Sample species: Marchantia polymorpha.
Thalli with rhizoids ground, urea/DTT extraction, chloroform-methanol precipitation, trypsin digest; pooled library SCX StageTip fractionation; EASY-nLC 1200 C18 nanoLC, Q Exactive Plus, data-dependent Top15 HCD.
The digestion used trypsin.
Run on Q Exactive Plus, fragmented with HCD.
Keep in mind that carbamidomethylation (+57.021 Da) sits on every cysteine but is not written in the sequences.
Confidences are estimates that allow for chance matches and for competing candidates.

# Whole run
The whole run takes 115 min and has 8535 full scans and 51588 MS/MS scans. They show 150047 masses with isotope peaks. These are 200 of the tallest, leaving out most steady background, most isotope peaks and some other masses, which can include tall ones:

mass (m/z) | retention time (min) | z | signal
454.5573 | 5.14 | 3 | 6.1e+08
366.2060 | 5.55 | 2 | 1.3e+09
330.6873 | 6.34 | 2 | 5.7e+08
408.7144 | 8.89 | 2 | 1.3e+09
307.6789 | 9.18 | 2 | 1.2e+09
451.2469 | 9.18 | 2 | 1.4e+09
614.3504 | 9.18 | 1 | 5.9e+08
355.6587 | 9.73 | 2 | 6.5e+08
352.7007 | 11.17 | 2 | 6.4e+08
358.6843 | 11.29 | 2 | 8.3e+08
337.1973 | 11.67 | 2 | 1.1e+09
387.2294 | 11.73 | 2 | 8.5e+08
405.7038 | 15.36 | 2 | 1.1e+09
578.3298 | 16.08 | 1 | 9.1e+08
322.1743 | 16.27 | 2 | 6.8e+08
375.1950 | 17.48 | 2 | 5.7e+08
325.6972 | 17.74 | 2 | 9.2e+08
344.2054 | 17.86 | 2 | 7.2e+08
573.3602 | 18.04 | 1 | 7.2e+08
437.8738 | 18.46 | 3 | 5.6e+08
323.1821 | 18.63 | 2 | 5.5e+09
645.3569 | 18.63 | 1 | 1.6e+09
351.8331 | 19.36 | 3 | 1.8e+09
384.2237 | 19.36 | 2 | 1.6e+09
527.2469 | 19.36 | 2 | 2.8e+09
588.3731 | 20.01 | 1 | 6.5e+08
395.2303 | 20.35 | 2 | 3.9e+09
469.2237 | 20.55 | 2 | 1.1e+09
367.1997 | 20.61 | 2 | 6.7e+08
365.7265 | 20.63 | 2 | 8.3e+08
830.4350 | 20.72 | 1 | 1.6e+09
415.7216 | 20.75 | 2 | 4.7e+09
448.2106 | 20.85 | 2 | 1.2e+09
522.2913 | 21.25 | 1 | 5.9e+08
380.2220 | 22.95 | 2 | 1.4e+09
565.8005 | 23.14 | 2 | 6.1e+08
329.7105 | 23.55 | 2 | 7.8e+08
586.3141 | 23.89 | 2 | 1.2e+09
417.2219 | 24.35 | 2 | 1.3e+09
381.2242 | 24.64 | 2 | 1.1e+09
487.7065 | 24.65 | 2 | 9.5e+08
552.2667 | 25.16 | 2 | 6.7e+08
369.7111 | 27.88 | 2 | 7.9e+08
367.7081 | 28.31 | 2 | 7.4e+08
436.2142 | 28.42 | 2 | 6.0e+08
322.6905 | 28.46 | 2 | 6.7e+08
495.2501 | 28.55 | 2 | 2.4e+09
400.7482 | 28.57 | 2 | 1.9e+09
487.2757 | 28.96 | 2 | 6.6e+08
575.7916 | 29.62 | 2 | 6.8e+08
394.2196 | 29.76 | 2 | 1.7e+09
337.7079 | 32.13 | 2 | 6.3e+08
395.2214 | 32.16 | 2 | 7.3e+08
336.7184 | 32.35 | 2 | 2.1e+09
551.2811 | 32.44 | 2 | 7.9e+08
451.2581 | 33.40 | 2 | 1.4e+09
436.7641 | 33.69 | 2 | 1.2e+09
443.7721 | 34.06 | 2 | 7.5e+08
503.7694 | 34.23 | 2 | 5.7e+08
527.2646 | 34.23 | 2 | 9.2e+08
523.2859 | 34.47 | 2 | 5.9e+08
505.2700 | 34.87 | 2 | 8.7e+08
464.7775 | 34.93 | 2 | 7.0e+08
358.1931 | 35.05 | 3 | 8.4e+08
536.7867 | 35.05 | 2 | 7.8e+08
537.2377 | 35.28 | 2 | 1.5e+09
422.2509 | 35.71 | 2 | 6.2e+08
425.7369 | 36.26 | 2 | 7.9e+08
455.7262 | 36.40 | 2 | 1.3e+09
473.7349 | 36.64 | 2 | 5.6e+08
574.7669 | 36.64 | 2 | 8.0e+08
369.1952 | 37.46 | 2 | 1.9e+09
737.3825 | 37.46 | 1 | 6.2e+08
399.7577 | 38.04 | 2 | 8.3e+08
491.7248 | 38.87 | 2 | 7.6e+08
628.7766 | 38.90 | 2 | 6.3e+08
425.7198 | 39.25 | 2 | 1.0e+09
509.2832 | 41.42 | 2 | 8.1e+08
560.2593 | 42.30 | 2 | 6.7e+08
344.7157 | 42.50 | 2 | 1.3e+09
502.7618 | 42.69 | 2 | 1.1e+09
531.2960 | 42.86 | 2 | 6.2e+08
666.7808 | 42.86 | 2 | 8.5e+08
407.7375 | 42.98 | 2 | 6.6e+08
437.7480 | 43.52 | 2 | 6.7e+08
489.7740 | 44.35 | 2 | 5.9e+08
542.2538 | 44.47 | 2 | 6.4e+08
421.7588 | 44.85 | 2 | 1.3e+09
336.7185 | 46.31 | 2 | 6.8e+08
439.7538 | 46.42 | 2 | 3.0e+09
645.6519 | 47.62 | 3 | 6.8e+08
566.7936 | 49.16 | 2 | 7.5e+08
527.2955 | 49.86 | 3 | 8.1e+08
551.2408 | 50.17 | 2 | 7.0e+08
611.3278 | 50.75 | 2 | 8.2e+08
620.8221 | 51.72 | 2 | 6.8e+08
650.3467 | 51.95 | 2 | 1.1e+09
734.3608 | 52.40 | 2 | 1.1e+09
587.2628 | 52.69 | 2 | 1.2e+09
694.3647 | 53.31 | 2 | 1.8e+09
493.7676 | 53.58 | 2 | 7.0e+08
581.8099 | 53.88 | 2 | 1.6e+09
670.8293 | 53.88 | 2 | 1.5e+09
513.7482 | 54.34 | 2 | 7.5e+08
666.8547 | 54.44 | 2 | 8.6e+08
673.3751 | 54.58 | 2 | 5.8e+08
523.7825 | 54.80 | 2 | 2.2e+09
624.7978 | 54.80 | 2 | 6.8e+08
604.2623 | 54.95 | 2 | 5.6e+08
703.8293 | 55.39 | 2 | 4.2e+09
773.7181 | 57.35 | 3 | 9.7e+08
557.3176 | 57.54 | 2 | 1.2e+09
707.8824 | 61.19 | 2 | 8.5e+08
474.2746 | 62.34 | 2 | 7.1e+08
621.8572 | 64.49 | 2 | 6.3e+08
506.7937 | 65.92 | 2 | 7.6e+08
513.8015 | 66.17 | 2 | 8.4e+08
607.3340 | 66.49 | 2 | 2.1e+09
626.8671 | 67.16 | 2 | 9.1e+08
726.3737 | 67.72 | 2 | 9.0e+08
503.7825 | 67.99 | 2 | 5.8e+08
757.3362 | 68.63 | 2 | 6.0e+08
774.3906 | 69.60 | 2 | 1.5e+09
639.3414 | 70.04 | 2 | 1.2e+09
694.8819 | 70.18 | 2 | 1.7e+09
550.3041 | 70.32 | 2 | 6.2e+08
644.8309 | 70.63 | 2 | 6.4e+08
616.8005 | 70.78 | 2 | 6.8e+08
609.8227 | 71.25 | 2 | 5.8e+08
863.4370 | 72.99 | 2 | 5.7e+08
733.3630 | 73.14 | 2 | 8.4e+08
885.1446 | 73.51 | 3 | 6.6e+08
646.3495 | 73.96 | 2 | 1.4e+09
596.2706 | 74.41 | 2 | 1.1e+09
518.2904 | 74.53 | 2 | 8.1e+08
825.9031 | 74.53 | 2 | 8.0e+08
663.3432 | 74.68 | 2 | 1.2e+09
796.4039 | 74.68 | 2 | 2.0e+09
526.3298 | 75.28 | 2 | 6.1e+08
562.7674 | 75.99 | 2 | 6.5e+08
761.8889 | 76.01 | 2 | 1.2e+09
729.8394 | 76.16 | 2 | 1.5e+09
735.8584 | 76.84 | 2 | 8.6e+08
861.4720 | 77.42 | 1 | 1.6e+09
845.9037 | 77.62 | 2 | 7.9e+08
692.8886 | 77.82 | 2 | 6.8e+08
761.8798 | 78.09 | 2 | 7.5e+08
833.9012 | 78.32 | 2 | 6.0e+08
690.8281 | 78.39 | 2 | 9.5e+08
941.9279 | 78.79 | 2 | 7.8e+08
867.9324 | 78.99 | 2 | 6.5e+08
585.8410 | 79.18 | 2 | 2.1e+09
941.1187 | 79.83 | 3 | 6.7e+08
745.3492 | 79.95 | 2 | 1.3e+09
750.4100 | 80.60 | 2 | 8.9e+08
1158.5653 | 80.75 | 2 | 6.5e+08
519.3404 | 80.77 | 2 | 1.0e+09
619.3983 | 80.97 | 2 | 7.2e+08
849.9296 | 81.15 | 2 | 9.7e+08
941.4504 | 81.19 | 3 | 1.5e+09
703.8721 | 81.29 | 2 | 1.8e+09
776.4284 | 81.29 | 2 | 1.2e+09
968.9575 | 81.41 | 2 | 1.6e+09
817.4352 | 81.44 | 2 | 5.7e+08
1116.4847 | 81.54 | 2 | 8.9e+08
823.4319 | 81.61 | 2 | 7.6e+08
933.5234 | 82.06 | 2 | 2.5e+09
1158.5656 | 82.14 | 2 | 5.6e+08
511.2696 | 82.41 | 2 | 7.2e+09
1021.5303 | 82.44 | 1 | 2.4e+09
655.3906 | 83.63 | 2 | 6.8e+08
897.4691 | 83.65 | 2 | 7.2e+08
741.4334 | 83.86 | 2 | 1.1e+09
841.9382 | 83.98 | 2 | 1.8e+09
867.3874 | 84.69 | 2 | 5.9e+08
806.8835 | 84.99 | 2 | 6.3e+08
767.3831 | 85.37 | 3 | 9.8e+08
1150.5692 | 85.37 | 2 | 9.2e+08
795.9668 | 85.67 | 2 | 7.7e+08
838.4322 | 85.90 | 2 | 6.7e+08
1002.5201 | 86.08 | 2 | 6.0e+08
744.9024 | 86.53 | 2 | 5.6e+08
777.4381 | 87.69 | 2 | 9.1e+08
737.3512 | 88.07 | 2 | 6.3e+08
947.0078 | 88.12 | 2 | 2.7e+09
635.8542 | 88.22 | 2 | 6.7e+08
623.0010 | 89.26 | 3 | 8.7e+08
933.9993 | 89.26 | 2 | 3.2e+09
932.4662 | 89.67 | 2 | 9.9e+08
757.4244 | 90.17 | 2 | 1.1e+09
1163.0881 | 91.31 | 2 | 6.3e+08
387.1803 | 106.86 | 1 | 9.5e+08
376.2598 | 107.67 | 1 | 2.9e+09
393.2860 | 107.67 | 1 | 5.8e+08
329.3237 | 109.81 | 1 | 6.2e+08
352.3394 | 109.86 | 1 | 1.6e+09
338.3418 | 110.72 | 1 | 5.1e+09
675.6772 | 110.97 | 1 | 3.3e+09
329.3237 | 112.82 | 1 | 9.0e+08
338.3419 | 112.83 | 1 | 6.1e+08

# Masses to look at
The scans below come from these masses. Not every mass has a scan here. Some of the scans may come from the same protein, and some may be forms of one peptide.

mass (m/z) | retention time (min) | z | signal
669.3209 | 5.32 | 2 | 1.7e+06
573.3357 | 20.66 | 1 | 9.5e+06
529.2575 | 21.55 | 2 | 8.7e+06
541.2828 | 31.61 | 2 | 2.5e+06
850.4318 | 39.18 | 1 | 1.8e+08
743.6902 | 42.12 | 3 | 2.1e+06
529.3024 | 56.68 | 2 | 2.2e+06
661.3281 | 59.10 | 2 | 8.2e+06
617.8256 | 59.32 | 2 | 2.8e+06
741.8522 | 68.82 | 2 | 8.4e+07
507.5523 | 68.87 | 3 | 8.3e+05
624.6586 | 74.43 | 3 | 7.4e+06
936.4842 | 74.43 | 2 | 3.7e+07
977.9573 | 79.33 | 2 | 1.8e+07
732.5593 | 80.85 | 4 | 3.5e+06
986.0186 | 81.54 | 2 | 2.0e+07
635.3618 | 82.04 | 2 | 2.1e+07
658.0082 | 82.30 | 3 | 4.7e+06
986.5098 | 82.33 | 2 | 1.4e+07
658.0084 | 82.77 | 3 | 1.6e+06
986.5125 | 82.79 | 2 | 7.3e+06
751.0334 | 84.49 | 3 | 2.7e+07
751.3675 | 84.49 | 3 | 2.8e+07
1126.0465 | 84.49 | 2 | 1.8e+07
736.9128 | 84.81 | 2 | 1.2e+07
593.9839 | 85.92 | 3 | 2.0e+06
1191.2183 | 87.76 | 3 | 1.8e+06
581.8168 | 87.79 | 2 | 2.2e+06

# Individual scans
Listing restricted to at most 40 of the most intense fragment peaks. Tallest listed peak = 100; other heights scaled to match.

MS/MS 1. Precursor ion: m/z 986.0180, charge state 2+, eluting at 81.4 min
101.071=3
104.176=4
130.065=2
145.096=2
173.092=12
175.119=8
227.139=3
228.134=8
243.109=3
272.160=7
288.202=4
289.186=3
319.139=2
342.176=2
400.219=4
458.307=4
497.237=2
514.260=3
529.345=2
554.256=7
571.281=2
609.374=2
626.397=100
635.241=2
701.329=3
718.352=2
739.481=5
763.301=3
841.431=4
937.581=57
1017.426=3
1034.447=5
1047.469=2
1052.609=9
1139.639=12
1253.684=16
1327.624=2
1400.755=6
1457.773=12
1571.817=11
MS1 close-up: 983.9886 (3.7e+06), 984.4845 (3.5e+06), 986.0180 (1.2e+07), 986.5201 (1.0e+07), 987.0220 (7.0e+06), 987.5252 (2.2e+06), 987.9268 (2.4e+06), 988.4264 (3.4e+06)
Best candidate: TAVQNGFNSDPTIPAGLIR
ID confidence: almost certain
From: Plant heme peroxidase family profile domain-containing protein (AXG93_4476s1010, A0A176W3Y4)
Annotated peaks: 626.397 y6; 937.581 y9; 1253.684 y12; 1139.639 y11; 173.092 b2; 1457.773 y14; 1571.817 y15; 1052.609 y10; 228.134 int VQ; 175.119 y1; 554.256 b6-NH3; 272.160 b3; 1400.755 y13; 739.481 y7; 1034.447 b10; 841.431 y16-H2O++; 288.202 y2; 458.307 y4; 400.219 b4; 243.109 int QN; 514.260 b5; 101.071 immonium Q; 701.329 b7-NH3; 1017.426 b10-NH3; 145.096 a2; 497.237 b5-NH3; 529.345 y5; 571.281 b6; 718.352 b7; 1327.624 b13-H2O; 342.176 int VQN; 609.374 y6-NH3; 319.139 int NGF

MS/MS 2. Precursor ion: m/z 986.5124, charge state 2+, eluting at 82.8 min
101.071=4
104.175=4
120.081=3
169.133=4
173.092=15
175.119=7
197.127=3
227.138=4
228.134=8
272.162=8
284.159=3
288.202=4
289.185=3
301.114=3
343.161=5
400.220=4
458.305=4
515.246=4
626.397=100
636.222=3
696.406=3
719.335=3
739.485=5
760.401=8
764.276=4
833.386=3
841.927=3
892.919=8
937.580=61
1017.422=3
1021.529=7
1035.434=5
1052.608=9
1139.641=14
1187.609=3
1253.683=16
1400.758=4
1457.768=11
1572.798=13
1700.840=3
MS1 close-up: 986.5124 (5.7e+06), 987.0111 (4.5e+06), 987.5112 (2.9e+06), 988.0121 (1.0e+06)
Against scan 1, the neutral mass is about 0.99 Da heavier. Shared peaks include that scan's y6, y7, y9, y10, y11, y12, y13 and y14. Shifted by that mass: that scan's b5 to 515.246, b7 to 719.335, b10 to 1035.434, y15 to 1572.798.
Best candidate: TAVQN(+0.98)GFNSDPTIPAGLIR
ID confidence: almost certain
From: Plant heme peroxidase family profile domain-containing protein (AXG93_4476s1010, A0A176W3Y4)
Annotated peaks: 626.397 y6; 937.580 y9; 1253.683 y12; 173.092 b2; 1139.641 y11; 1572.798 y15; 1457.768 y14; 1052.608 y10; 272.162 b3; 228.134 int VQ; 175.119 y1; 739.485 y7; 1035.434 b10; 343.161 int VQN(+0.98); 288.202 y2; 515.246 b5; 1400.758 y13; 458.305 y4; 101.071 immonium Q; 400.220 b4; 841.927 y16-H2O++; 120.081 immonium F; 1017.422 b10-H2O; 301.114 int QN(+0.98)G; 719.335 b7

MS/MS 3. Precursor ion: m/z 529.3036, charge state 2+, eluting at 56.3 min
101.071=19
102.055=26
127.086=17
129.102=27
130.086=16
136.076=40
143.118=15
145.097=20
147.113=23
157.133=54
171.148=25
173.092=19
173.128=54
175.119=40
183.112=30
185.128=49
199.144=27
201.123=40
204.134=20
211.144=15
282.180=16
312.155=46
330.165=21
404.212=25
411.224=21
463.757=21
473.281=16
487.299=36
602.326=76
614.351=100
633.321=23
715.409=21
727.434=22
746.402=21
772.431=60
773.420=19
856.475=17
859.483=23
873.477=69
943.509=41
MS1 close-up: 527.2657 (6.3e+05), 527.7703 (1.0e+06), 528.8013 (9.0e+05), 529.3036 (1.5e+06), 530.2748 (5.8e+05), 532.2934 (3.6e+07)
Best candidate: LATGIDVNVR
ID confidence: almost certain
From: MINDY deubiquitinase domain-containing protein (MARPO_0108s0010, A0A2R6WCS7)
Annotated peaks: 602.326 y5; 873.477 y8; 772.431 y7; 157.133 a2; 185.128 b2; 175.119 y1; 487.299 y4; 715.409 y6; 463.757 y9-H2O++

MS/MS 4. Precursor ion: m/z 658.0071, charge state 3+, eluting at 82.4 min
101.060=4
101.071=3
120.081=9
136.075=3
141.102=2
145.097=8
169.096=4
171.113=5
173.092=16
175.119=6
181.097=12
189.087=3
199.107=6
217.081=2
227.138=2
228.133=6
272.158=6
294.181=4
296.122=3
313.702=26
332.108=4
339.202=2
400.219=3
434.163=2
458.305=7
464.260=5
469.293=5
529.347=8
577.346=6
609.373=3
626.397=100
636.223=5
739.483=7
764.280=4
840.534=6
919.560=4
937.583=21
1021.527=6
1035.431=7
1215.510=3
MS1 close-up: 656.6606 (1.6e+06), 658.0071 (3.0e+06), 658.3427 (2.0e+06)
The same neutral mass as scan 2, in a different charge state and at about the same time. Recurring here: scan 2's b3, b4, b10, y1, y4, y6, y7 and y9.
Best candidate: TAVQN(+0.98)GFNSDPTIPAGLIR
ID confidence: more likely than not
Lower-ranked matches: TAVQNGFN(+0.98)SDPTIPAGLIR, less likely
From: Plant heme peroxidase family profile domain-containing protein (AXG93_4476s1010, A0A176W3Y4)
Annotated peaks under the best match: 626.397 y6; 313.702 y6++; 937.583 y9; 173.092 b2; 181.097 int PT-H2O; 120.081 immonium F; 529.347 y5; 145.097 a2; 458.305 y4; 739.483 y7; 1035.431 b10; 228.133 int VQ; 199.107 int PT; 175.119 y1; 272.158 b3; 840.534 y8; 469.293 y9++; 171.113 int AV; 919.560 y9-H2O; 169.096 int PA; 1215.510 b12-H2O; 400.219 b4; 609.373 y6-NH3; 101.071 immonium Q; 141.102 int PA-CO; 434.163 int N(+0.98)GFN; 339.202 int IPAG

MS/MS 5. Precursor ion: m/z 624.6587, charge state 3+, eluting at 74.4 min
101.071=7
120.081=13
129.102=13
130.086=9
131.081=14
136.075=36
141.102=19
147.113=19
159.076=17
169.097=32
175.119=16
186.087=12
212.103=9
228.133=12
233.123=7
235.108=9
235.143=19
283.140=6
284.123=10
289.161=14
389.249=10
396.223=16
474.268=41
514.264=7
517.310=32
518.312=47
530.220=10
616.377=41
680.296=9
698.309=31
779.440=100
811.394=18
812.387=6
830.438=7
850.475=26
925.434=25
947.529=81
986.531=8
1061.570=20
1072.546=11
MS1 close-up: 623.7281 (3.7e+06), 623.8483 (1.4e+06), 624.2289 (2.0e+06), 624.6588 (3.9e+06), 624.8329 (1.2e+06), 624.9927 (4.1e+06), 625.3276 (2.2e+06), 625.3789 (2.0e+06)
Best candidate: GTGQADPAINPAYVQTLR
ID confidence: almost certain
From: Plant heme peroxidase family profile domain-containing protein (AXG93_4476s1010, A0A176W3Y4)
Annotated peaks: 779.440 y6; 947.529 y8; 616.377 y5; 474.268 y8++; 136.075 immonium Y; 169.097 int PA; 517.310 y4; 698.309 b8; 850.475 y7; 925.434 b10; 1061.570 y9; 141.102 int PA-CO; 811.394 b9; 159.076 b2; 396.223 int PAIN; 175.119 y1; 131.081 a2; 186.087 int GQ; 228.133 int IN; 284.123 int ADP; 389.249 y3; 530.220 b6; 680.296 b8-H2O; 212.103 int NP; 235.108 int AY; 101.071 immonium Q; 283.140 int NPA

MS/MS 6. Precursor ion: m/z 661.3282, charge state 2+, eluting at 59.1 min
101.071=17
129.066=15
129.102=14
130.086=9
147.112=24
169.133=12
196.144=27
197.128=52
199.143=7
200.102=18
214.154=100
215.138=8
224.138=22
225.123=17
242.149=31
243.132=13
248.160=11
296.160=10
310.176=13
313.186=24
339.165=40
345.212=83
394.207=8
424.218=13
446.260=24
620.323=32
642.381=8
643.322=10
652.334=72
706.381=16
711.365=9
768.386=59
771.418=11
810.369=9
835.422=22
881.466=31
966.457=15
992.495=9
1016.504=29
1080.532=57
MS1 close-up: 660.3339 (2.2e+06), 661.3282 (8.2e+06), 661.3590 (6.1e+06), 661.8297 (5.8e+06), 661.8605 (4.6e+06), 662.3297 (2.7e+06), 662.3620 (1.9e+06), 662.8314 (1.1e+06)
Best candidate: QINMEM(+15.99)LTPTK
ID confidence: almost certain
From: Plant heme peroxidase family profile domain-containing protein (AXG93_4476s1010, A0A176W3Y4)
Annotated peaks: 214.154 a2; 345.212 y3; 197.128 int LT-H2O; 339.165 b3-NH3; 242.149 b2; 1016.504 y9-CH4SO; 147.112 y1; 446.260 y4; 835.422 y7; 224.138 b2-H2O; 101.071 a1; 225.123 b2-NH3; 706.381 y6; 966.457 y8; 129.102 y1-H2O; 248.160 y2; 771.418 y7-CH4SO; 130.086 y1-NH3; 215.138 int LT; 642.381 y6-CH4SO

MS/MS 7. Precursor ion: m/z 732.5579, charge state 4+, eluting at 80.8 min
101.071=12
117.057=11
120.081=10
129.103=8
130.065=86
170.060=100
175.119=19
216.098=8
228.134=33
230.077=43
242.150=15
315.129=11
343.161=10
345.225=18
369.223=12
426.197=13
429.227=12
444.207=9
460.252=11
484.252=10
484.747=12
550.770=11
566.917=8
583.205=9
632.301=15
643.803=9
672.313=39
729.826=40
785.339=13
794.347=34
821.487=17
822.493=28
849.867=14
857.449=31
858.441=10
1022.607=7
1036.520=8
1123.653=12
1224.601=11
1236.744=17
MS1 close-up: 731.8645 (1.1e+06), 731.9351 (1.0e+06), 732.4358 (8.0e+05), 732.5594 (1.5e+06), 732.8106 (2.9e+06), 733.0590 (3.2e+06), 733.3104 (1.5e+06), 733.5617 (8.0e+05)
Best candidate: no peptide assigned

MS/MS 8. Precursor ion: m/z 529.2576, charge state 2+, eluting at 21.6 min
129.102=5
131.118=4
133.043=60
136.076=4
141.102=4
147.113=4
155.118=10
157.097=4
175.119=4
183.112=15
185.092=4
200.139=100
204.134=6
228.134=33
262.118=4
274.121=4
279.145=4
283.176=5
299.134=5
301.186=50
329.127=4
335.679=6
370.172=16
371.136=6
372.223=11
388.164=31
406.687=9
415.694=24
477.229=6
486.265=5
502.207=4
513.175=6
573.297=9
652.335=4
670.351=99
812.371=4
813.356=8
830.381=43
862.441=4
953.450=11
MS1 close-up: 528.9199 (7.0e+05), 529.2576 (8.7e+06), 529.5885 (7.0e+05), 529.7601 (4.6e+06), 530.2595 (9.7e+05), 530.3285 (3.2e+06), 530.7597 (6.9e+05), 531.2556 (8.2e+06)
Best candidate: NLCPSNAPGK
ID confidence: almost certain
From: Plant heme peroxidase family profile domain-containing protein (AXG93_4476s1010, A0A176W3Y4)
Annotated peaks: 200.139 a2; 670.351 y7; 133.043 immonium C(cam); 301.186 y3; 830.381 y8; 228.134 b2; 388.164 b3; 415.694 y8++; 370.172 int PSNA; 372.223 y4; 573.297 y6; 406.687 y8-H2O++; 813.356 y8-NH3; 204.134 y2; 371.136 b3-NH3; 335.679 y7++; 129.102 y1-H2O; 299.134 int PSN; 283.176 y3-H2O; 486.265 y5; 812.371 y8-H2O; 652.335 y7-H2O; 147.113 y1; 274.121 int LC; 157.097 int PS-CO; 185.092 int PS

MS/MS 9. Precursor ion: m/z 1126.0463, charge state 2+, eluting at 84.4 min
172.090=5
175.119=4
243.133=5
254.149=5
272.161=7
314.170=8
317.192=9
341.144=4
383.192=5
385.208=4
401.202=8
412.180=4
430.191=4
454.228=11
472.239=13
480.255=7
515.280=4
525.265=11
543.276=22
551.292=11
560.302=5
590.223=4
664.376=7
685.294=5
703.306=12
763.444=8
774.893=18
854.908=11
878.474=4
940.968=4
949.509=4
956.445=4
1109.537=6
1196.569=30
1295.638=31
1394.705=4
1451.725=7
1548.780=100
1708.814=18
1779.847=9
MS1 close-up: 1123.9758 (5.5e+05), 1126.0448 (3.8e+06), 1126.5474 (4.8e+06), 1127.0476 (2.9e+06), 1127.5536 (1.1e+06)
Best candidate: SALEAACPGVVSCADVIAYAAR
ID confidence: almost certain
From: Plant heme peroxidase family profile domain-containing protein (AXG93_4476s1010, A0A176W3Y4)
Annotated peaks: 1548.780 y15; 1295.638 y12; 1196.569 y11; 543.276 b6; 774.893 y15++; 1708.814 y16; 472.239 b5; 703.306 b7; 551.292 y5; 454.228 b5-H2O; 854.908 y16++; 525.265 b6-H2O; 1779.847 y17; 317.192 y3; 763.444 y7; 401.202 b4; 314.170 int ALE; 480.255 y4; 1451.725 y14; 664.376 y6; 272.161 b3; 1109.537 y10; 383.192 b4-H2O; 243.133 int LE; 685.294 b7-H2O; 254.149 b3-H2O; 385.208 int ALEA; 175.119 y1; 515.280 a6; 956.445 b10; 949.509 y9; 878.474 y8; 1394.705 y13

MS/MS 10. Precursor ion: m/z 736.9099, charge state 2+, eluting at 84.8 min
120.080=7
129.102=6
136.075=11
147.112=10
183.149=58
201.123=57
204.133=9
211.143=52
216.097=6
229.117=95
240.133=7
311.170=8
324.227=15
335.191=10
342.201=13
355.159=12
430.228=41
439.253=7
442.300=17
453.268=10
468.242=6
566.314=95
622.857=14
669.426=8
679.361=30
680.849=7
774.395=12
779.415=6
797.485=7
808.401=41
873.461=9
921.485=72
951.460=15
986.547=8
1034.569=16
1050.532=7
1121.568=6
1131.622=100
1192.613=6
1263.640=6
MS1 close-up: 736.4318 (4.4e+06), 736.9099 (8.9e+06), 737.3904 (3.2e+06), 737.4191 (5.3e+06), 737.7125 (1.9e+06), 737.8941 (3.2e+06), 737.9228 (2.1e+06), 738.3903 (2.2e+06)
Best candidate: DLLPIIEGSTVSTK
ID confidence: highly likely
From: AAA+ ATPase domain-containing protein (AXG93_131s1430, A0A176W1E8)
Annotated peaks: 1131.622 y11; 229.117 b2; 566.314 y11++; 921.485 y9; 201.123 a2; 808.401 y8; 679.361 y7; 1034.569 y10; 324.227 int LLP; 622.857 y12++; 342.201 b3; 453.268 int PIIE; 335.191 y3; 147.112 y1; 439.253 b4; 129.102 y1-H2O
Probable co-eluting peptide: LPAAAVGDMVMATVK, charge 2, m/z 737.39; its peaks: 211.143 b2; 779.415 y7; 951.460 y9; 1050.532 y10; 1121.568 y11; 1263.640 y13

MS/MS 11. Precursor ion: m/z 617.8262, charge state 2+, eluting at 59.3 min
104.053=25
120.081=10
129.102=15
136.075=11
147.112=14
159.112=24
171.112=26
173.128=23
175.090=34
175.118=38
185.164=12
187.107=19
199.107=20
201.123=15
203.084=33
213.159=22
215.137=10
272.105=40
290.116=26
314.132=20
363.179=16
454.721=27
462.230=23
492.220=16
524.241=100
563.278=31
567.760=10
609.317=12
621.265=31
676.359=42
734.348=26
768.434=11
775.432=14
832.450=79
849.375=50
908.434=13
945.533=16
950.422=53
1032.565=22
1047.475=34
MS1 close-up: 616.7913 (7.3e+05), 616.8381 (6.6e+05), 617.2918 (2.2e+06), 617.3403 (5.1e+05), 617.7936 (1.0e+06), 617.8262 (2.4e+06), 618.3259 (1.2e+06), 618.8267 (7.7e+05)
Best candidate: MASIGVLTGSNGK
ID confidence: almost certain
From: Plant heme peroxidase family profile domain-containing protein (AXG93_4476s1010, A0A176W3Y4)
Annotated peaks: 832.450 y9; 676.359 y7; 272.105 b3-H2O; 175.090 a2; 203.084 b2; 563.278 y6; 290.116 b3; 171.112 int IG; 104.053 immonium M; 462.230 y5; 173.128 int SI-CO; 213.159 int VL; 1032.565 y11; 187.107 y2-NH3; 945.533 y10; 201.123 int SI; 129.102 y1-H2O; 147.112 y1; 775.432 y8; 609.317 precursor-NH3++; 185.164 int VL-CO; 215.137 int LT

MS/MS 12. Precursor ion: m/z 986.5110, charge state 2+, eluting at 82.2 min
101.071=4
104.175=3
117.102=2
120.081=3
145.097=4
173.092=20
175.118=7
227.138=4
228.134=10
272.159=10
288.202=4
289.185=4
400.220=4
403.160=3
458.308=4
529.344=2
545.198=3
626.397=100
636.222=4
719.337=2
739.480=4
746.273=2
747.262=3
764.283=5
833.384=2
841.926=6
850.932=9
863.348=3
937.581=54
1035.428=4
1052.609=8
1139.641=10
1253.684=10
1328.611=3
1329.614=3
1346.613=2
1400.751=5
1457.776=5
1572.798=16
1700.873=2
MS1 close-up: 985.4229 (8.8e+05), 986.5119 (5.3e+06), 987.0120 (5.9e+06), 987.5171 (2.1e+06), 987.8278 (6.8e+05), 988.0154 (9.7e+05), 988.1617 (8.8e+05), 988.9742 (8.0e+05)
The same precursor as scan 2. Shared peaks include scan 2's y7, y9, y10, y11, y12, y13, y14 and y15.
Best candidate: TAVQN(+0.98)GFNSDPTIPAGLIR
ID confidence: almost certain
From: Plant heme peroxidase family profile domain-containing protein (AXG93_4476s1010, A0A176W3Y4)
Annotated peaks: 626.397 y6; 937.581 y9; 173.092 b2; 1572.798 y15; 228.134 int VQ; 272.159 b3; 1253.684 y12; 1139.641 y11; 850.932 y16++; 1052.609 y10; 175.118 y1; 841.926 y16-H2O++; 1400.751 y13; 1457.776 y14; 739.480 y7; 145.097 a2; 101.071 immonium Q; 288.202 y2; 458.308 y4; 400.220 b4; 1035.428 b10; 120.081 immonium F; 1329.614 b13-H2O isotope; 1328.611 b13-H2O; 1346.613 b13; 833.384 b8; 719.337 b7; 529.344 y5

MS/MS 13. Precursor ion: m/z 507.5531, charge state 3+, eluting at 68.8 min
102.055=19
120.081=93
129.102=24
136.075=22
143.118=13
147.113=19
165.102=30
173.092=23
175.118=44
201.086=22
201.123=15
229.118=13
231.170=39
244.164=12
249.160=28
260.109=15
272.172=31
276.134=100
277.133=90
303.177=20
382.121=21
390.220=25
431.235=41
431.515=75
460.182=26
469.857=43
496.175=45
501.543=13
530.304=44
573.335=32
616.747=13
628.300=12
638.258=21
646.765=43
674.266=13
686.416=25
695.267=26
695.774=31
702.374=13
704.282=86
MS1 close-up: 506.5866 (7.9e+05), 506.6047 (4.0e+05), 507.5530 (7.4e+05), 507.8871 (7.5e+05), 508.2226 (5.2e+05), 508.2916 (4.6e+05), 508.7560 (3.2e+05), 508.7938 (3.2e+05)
Best candidate: IDANYFNDVQAGR plus a calcium ion in place of two protons (+37.947 Da), site not determined
ID confidence: highly likely
From: Plant heme peroxidase family profile domain-containing protein (AXG93_4476s1010, A0A176W3Y4)
Annotated peaks: 120.081 immonium F; 704.282 y12++; 431.515 y11+++; 175.118 y1; 530.304 y5; 646.765 y11++; 469.857 y12+++; 431.235 y4; 695.774 y12-NH3++; 136.075 immonium Y; 638.258 y11-NH3++; 303.177 y3; 201.123 a2; 229.118 b2

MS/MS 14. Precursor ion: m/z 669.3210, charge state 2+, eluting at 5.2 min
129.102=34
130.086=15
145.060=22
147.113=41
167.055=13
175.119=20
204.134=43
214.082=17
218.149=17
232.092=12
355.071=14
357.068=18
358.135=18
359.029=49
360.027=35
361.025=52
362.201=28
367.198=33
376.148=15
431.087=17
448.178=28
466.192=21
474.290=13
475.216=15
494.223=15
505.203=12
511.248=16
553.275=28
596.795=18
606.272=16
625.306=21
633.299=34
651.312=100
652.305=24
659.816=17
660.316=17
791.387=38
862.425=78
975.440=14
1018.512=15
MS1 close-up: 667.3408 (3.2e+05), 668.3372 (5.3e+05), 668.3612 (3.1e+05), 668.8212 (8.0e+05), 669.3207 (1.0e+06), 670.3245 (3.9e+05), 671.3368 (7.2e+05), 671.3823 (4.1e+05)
Best candidate: SGSSGVAGKEDGSAK at M+1
ID confidence: almost certain
From: tRNA pseudouridine(55) synthase (AXG93_2396s1510, A0A176VD04)
Annotated peaks: 862.425 y9; 147.113 y1; 791.387 y8; 129.102 y1-H2O; 553.275 y12++; 362.201 y4; 145.060 b2; 625.306 y14++; 358.135 b5-H2O; 596.795 y13++; 660.316 precursor-NH3++; 218.149 y2; 659.816 precursor-H2O++; 214.082 b3-H2O; 606.272 y6; 475.216 b6; 376.148 b5; 130.086 y1-NH3; 1018.512 y11; 975.440 b11; 232.092 b3

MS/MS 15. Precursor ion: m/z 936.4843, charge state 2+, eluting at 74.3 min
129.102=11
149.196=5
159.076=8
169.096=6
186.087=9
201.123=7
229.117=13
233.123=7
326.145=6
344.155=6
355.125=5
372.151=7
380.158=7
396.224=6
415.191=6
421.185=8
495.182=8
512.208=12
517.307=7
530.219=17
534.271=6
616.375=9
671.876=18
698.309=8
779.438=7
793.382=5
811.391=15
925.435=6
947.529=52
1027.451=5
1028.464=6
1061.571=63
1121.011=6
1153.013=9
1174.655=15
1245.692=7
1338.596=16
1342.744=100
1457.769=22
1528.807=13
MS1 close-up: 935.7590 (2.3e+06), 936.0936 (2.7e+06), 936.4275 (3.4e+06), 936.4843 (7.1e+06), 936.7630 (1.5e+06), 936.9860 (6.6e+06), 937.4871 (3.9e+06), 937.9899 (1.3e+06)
Same neutral mass as scan 5, in a different charge state and at about the same time. Recurring here: scan 5's b8, b9, b10, y4, y5, y6, y8 and y9.
Best candidate: GTGQADPAINPAYVQTLR
ID confidence: almost certain
From: Plant heme peroxidase family profile domain-containing protein (AXG93_4476s1010, A0A176W3Y4)
Annotated peaks: 1342.744 y12; 1061.571 y9; 947.529 y8; 1457.769 y13; 671.876 y12++; 530.219 b6; 811.391 b9; 1174.655 y10; 1528.807 y14; 512.208 b6-H2O; 616.375 y5; 186.087 int GQ; 698.309 b8; 159.076 b2; 372.151 int GQAD; 517.307 y4; 1245.692 y11; 779.438 y6; 925.435 b10; 415.191 b5; 396.224 int PAIN; 169.096 int PA; 344.155 b4; 326.145 b4-H2O; 793.382 b9-H2O

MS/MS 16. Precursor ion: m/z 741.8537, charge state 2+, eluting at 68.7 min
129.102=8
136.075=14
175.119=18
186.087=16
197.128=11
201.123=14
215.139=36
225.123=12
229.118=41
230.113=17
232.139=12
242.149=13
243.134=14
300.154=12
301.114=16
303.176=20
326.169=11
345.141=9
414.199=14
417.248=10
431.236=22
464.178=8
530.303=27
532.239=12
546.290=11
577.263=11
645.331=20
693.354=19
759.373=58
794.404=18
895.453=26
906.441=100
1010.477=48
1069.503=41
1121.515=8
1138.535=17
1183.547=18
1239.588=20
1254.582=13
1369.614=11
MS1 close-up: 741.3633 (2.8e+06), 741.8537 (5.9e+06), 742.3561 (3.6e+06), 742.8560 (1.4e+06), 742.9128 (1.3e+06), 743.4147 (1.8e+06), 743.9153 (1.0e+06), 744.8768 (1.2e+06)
Against scan 13, this peptide measures about 37.94 Da lighter. Shared peaks include scan 13's b2, y1, y3, y4 and y5.
Best candidate: IDANYFNDVQAGR
ID confidence: almost certain
From: Plant heme peroxidase family profile domain-containing protein (AXG93_4476s1010, A0A176W3Y4)
Annotated peaks: 906.441 y8; 759.373 y7; 229.118 b2; 1069.503 y9; 530.303 y5; 431.236 y4; 303.176 y3; 645.331 y6; 175.119 y1; 1183.547 y10; 301.114 int DAN; 186.087 int AN; 201.123 a2; 136.075 immonium Y; 414.199 b4; 1254.582 y11; 232.139 y2; 300.154 b3; 1369.614 y12; 577.263 b5; 464.178 int DANY

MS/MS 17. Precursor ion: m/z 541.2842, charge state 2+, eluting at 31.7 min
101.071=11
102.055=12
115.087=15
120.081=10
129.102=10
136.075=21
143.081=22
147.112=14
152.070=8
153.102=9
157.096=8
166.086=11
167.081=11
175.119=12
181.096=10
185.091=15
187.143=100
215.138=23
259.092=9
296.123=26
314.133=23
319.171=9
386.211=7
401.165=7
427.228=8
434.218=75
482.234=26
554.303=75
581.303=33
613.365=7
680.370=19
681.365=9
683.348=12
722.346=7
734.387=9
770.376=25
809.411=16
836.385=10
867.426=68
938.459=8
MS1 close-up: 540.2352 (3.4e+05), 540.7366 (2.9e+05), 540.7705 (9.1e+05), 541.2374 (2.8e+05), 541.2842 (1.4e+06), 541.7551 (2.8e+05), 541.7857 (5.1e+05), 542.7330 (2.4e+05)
Best candidate: TLPSEPAPNR
ID confidence: almost certain
From: tRNA pseudouridine(55) synthase (AXG93_2396s1510, A0A176VD04)
Annotated peaks: 187.143 a2; 434.218 y8++; 554.303 y5; 867.426 y8; 296.123 int PSE-H2O; 770.376 y7; 215.138 b2; 314.133 int PSE; 185.091 int PS; 102.055 immonium E; 683.348 y6; 175.119 y1; 167.081 int PS-H2O; 157.096 int PS-CO; 386.211 y3
Probable co-eluting peptide: AAEEVVYSGR, charge 2, m/z 540.77; its peaks: 143.081 b2; 319.171 y3; 401.165 b4; 482.234 y4; 581.303 y5; 680.370 y6; 809.411 y7; 938.459 y8

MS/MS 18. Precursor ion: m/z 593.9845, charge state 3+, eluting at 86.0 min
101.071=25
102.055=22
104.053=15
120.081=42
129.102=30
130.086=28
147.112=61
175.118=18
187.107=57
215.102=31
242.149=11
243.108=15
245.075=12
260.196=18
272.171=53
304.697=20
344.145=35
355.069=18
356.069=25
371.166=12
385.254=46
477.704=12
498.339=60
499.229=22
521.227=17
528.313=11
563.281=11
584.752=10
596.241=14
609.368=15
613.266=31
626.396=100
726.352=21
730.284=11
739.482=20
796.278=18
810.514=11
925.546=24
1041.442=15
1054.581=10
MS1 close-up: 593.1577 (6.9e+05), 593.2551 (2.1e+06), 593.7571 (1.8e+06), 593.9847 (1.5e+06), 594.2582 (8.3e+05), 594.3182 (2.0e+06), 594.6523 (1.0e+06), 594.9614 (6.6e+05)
Best candidate: NQQQNIEDAIQLLPR
ID confidence: almost certain
From: MINDY deubiquitinase domain-containing protein (MARPO_0108s0010, A0A2R6WCS7)
Annotated peaks: 626.396 y5; 498.339 y4; 272.171 y2; 385.254 y3; 613.266 b5; 101.071 immonium Q; 925.546 y8; 102.055 immonium E; 499.229 b4; 726.352 b6; 739.482 y6; 175.118 y1; 243.108 b2; 609.368 y5-NH3; 596.241 b5-NH3; 371.166 b3; 245.075 int ED; 810.514 y7; 242.149 int IQ; 1054.581 y9

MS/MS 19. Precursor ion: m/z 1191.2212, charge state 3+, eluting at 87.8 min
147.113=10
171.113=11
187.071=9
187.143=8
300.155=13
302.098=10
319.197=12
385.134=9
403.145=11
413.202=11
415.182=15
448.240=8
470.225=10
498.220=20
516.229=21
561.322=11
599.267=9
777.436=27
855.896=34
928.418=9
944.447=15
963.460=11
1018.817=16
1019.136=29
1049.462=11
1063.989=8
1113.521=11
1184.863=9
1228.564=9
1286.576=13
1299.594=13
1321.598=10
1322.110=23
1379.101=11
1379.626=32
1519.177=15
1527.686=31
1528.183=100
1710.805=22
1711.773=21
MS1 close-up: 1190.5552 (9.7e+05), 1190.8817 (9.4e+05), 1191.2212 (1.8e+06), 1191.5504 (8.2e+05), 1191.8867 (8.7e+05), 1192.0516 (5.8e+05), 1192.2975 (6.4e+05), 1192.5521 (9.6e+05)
Best candidate: LGEDTPSLDADTEVSDTLPWQHIEDEDIETAK at M+2
ID confidence: almost certain
From: tRNA pseudouridine(55) synthase (AXG93_2396s1510, A0A176VD04)
Annotated peaks: 1528.183 y27++ isotope; 855.896 y14++; 1527.686 y27++; 1322.110 y23++ isotope; 1710.805 y14; 516.229 b5; 498.220 b5-H2O; 1519.177 y27-NH3++; 415.182 b4; 300.155 b3; 1299.594 y11; 319.197 y3; 561.322 y5; 413.202 int PSLD; 403.145 int GEDT; 1113.521 y19++; 1049.462 y9; 1379.101 y24++; 171.113 b2; 147.113 y1; 1321.598 y23++; 302.098 int GED; 928.418 b9; 187.071 int GE; 1228.564 y21++; 1184.863 precursor-NH3+++; 599.267 int PSLDAD; 1063.989 y18++; 448.240 y4

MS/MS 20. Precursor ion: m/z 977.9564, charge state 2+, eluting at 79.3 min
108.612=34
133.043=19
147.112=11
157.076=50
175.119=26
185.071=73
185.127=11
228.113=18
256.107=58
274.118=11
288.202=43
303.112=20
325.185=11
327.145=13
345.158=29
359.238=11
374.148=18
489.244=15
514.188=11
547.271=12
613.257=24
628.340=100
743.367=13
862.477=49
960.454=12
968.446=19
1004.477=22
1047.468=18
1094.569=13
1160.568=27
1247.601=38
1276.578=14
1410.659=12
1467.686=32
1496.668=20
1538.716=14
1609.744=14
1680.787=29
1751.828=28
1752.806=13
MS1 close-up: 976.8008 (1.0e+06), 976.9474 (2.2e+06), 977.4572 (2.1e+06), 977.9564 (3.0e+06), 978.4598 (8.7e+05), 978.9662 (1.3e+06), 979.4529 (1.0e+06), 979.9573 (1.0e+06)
Best candidate: IACAAGYSGVNFDPQDLR at M+1
ID confidence: highly likely
From: Arginine biosynthesis bifunctional protein ArgJ, chloroplastic (AXG93_1502s1210, A0A176WEK2)
Annotated peaks: 628.340 y5; 288.202 y2; 1247.601 y11; 1467.686 y13; 345.158 b3; 1160.568 y10; 175.119 y1; 1004.477 y8; 303.112 int ACA; 968.446 precursor-H2O++; 133.043 immonium C(cam); 374.148 int ACAA; 1609.744 y15; 1538.716 y14; 327.145 b3-H2O; 743.367 y6; 1410.659 y12; 185.127 b2

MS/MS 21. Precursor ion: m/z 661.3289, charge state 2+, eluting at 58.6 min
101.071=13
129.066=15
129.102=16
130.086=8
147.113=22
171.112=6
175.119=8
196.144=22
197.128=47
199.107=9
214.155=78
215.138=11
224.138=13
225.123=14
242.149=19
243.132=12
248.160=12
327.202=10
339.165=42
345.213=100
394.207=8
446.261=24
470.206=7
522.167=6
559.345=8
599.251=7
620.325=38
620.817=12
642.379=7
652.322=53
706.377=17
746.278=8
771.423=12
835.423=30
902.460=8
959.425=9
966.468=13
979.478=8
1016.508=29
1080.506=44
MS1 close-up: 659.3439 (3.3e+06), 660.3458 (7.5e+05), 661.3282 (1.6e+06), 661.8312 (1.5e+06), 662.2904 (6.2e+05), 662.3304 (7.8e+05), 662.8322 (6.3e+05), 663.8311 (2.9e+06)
Same precursor as scan 6. Recurring here: that scan's b2, y1, y2, y3, y4, y6, y7 and y8.
Best candidate: QINMEM(+15.99)LTPTK
ID confidence: almost certain
From: Plant heme peroxidase family profile domain-containing protein (AXG93_4476s1010, A0A176W3Y4)
Annotated peaks: 345.213 y3; 214.155 a2; 652.322 precursor-H2O++; 197.128 int LT-H2O; 1080.506 y9; 339.165 b3-NH3; 835.423 y7; 1016.508 y9-CH4SO; 446.261 y4; 147.113 y1; 242.149 b2; 706.377 y6; 129.102 y1-H2O; 225.123 b2-NH3; 224.138 b2-H2O; 101.071 a1; 966.468 y8; 771.423 y7-CH4SO; 248.160 y2; 215.138 int LT; 327.202 y3-H2O; 959.425 b8-H2O; 199.107 int TP; 746.278 b6-NH3; 130.086 y1-NH3; 902.460 y8-CH4SO; 559.345 y5; 599.251 b5-NH3; 470.206 b4-NH3; 642.379 y6-CH4SO; 171.112 int TP-CO; 522.167 int NMEM(+15.99)

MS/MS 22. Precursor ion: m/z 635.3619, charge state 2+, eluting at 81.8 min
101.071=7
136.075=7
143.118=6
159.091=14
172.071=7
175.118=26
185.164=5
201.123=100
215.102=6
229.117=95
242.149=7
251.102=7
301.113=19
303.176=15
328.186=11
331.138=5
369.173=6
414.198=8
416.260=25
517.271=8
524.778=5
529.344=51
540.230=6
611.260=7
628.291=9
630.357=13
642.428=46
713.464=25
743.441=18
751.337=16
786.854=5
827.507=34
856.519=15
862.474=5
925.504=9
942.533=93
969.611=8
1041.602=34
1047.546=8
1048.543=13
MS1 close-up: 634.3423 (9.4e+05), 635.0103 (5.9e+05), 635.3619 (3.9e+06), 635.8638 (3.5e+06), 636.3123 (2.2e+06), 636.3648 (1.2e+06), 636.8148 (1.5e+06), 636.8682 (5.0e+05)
Best candidate: DLVDNAILLQR
ID confidence: almost certain
From: AAA+ ATPase domain-containing protein (AXG93_131s1430, A0A176W1E8)
Annotated peaks: 201.123 a2; 229.117 b2; 942.533 y8; 529.344 y4; 642.428 y5; 827.507 y7; 1041.602 y9; 175.118 y1; 713.464 y6; 416.260 y3; 301.113 int DNA; 303.176 y2; 328.186 b3; 925.504 y8-NH3; 628.291 b6; 414.198 int DNAI; 101.071 immonium Q; 242.149 int LQ; 611.260 b6-NH3; 215.102 int VD; 540.230 b5-NH3

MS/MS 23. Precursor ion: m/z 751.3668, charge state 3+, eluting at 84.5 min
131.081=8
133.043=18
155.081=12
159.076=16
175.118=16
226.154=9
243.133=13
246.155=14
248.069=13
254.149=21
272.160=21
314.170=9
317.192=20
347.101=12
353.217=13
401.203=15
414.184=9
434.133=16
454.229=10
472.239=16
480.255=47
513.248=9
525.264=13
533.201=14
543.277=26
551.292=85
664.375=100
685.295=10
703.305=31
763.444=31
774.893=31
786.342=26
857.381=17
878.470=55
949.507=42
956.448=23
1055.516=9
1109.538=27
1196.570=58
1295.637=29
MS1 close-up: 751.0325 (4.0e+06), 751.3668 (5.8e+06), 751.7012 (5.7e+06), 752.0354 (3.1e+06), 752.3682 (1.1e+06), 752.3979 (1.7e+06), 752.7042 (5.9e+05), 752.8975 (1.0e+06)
Best candidate: SALEAACPGVVSCADVIAYAAR at M+1
ID confidence: almost certain
From: Plant heme peroxidase family profile domain-containing protein (AXG93_4476s1010, A0A176W3Y4)
Annotated peaks: 664.375 y6; 551.292 y5; 1196.570 y11; 878.470 y8; 480.255 y4; 949.507 y9; 703.305 b7; 763.444 y7; 774.893 y15++; 1295.637 y12; 1109.538 y10; 543.277 b6; 956.448 b10; 272.160 b3; 254.149 b3-H2O; 317.192 y3; 133.043 immonium C(cam); 857.381 b9; 175.118 y1; 472.239 b5; 434.133 int SCAD; 159.076 b2; 401.203 b4; 246.155 y2; 248.069 int SC; 353.217 int PGVV; 525.264 b6-H2O; 243.133 int LE; 347.101 int CAD; 155.081 int PG; 685.295 b7-H2O; 454.229 b5-H2O; 314.170 int ALE; 1055.516 b11; 131.081 a2

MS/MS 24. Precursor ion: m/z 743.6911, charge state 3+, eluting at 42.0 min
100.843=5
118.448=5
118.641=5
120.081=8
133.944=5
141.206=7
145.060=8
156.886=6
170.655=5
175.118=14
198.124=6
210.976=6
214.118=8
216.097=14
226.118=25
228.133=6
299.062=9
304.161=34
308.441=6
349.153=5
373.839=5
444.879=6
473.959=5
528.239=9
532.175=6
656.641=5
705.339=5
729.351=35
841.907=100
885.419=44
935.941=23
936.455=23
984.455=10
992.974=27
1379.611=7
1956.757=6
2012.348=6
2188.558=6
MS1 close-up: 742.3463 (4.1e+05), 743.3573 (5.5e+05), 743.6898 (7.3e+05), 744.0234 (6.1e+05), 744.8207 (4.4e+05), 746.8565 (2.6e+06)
Best candidate: GSVNTSPQPVLNTNDERDER at M+1
ID confidence: highly likely
From: tRNA pseudouridine(55) synthase (AXG93_2396s1510, A0A176VD04)
Annotated peaks: 841.907 y14++; 885.419 y15++; 729.351 y12++; 304.161 y2; 992.974 y17++; 226.118 b3-H2O; 935.941 y16++; 175.118 y1; 216.097 int NT; 984.455 y17-NH3++; 528.239 b6-H2O; 214.118 int VN; 145.060 b2; 228.133 int LN

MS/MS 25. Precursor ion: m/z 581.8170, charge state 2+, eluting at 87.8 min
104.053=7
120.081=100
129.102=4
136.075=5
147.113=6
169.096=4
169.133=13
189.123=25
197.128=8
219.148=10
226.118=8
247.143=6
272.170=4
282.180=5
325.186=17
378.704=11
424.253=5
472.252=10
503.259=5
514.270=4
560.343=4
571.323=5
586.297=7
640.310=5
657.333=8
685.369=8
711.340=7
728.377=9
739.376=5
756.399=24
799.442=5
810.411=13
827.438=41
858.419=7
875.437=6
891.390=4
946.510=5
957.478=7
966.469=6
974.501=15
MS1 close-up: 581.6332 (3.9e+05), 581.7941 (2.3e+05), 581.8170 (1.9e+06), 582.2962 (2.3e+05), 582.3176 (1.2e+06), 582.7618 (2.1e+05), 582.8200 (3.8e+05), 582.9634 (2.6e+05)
Best candidate: VPQVFNAAFVA
ID confidence: almost certain
From: Plant heme peroxidase family profile domain-containing protein (AXG93_4476s1010, A0A176W3Y4)
Annotated peaks: 120.081 immonium F; 827.438 b8; 189.123 y2; 756.399 b7; 325.186 b3; 974.501 b9; 169.133 a2; 810.411 b8-NH3; 472.252 int PQVF; 219.148 int VF-CO; 197.128 b2; 685.369 b6; 657.333 int PQVFNA; 226.118 int PQ; 957.478 b9-NH3; 586.297 int PQVFN; 247.143 int VF; 424.253 b4; 799.442 a8; 946.510 a9; 571.323 b5; 739.376 y7

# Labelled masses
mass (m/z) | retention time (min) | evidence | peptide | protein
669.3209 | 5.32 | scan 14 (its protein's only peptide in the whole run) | SGSSGVAGKEDGSAK at M+1 | tRNA pseudouridine(55) synthase (A0A176VD04) (rests on one peptide)
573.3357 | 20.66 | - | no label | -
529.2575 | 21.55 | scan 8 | NLCPSNAPGK | Plant heme peroxidase family profile domain-containing protein (A0A176W3Y4)
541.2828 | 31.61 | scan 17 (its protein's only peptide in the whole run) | TLPSEPAPNR | tRNA pseudouridine(55) synthase (A0A176VD04) (rests on one peptide)
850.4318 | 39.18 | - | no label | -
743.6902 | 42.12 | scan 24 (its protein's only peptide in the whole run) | GSVNTSPQPVLNTNDERDER at M+1 | tRNA pseudouridine(55) synthase (A0A176VD04) (rests on one peptide)
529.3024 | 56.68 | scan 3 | LATGIDVNVR | MINDY deubiquitinase domain-containing protein (A0A2R6WCS7)
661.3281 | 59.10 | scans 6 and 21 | QINMEM(+15.99)LTPTK | Plant heme peroxidase family profile domain-containing protein (A0A176W3Y4)
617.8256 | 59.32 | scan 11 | MASIGVLTGSNGK | Plant heme peroxidase family profile domain-containing protein (A0A176W3Y4)
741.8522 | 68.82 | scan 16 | IDANYFNDVQAGR | Plant heme peroxidase family profile domain-containing protein (A0A176W3Y4)
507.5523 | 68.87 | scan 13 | IDANYFNDVQAGR + a calcium ion in place of two protons (+37.947 Da) (site open) | Plant heme peroxidase family profile domain-containing protein (A0A176W3Y4)
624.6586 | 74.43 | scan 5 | GTGQADPAINPAYVQTLR | Plant heme peroxidase family profile domain-containing protein (A0A176W3Y4)
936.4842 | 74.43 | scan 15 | GTGQADPAINPAYVQTLR | Plant heme peroxidase family profile domain-containing protein (A0A176W3Y4)
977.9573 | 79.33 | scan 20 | IACAAGYSGVNFDPQDLR at M+1 | Arginine biosynthesis bifunctional protein ArgJ, chloroplastic (A0A176WEK2)
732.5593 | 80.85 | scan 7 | no label | -
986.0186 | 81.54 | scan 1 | TAVQNGFNSDPTIPAGLIR | Plant heme peroxidase family profile domain-containing protein (A0A176W3Y4)
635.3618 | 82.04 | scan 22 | DLVDNAILLQR | AAA+ ATPase domain-containing protein (A0A176W1E8)
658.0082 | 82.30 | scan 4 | TAVQN(+0.98)GFNSDPTIPAGLIR (site uncertain) | Plant heme peroxidase family profile domain-containing protein (A0A176W3Y4)
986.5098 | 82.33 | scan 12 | TAVQN(+0.98)GFNSDPTIPAGLIR | Plant heme peroxidase family profile domain-containing protein (A0A176W3Y4)
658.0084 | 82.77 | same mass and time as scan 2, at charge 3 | TAVQN(+0.98)GFNSDPTIPAGLIR | Plant heme peroxidase family profile domain-containing protein (A0A176W3Y4)
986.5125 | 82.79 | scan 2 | TAVQN(+0.98)GFNSDPTIPAGLIR | Plant heme peroxidase family profile domain-containing protein (A0A176W3Y4)
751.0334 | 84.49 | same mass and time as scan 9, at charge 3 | SALEAACPGVVSCADVIAYAAR | Plant heme peroxidase family profile domain-containing protein (A0A176W3Y4)
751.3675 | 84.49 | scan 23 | SALEAACPGVVSCADVIAYAAR at M+1 | Plant heme peroxidase family profile domain-containing protein (A0A176W3Y4)
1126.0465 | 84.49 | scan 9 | SALEAACPGVVSCADVIAYAAR | Plant heme peroxidase family profile domain-containing protein (A0A176W3Y4)
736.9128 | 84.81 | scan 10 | DLLPIIEGSTVSTK | AAA+ ATPase domain-containing protein (A0A176W1E8)
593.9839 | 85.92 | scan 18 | NQQQNIEDAIQLLPR | MINDY deubiquitinase domain-containing protein (A0A2R6WCS7)
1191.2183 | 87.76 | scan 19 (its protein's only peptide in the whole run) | LGEDTPSLDADTEVSDTLPWQHIEDEDIETAK at M+2 | tRNA pseudouridine(55) synthase (A0A176VD04) (rests on one peptide)
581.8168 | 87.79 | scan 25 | VPQVFNAAFVA | Plant heme peroxidase family profile domain-containing protein (A0A176W3Y4)

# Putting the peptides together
- Scans 1, 2, 4, 5, 6, 8, 9, 11, 12, 13, 15, 16, 21, 23 and 25: 8 peptides of Plant heme peroxidase family profile domain-containing protein (AXG93_4476s1010, A0A176W3Y4). These scans cover residues 173-191, 235-256, 339-390, 414-424 and 429-441 of its 449 residues.
- Scans 3 and 18: 2 peptides of MINDY deubiquitinase domain-containing protein (MARPO_0108s0010, A0A2R6WCS7). These scans cover residues 92-116 of its 786 residues.
- Scans 10 and 22: 2 peptides of AAA+ ATPase domain-containing protein (AXG93_131s1430, A0A176W1E8). These scans cover residues 183-193 and 359-372 of its 522 residues.
- Scans 14, 17, 19 and 24: 4 peptides of tRNA pseudouridine(55) synthase (AXG93_2396s1510, A0A176VD04). These scans cover residues 148-157, 185-199, 255-274 and 408-439 of its 565 residues.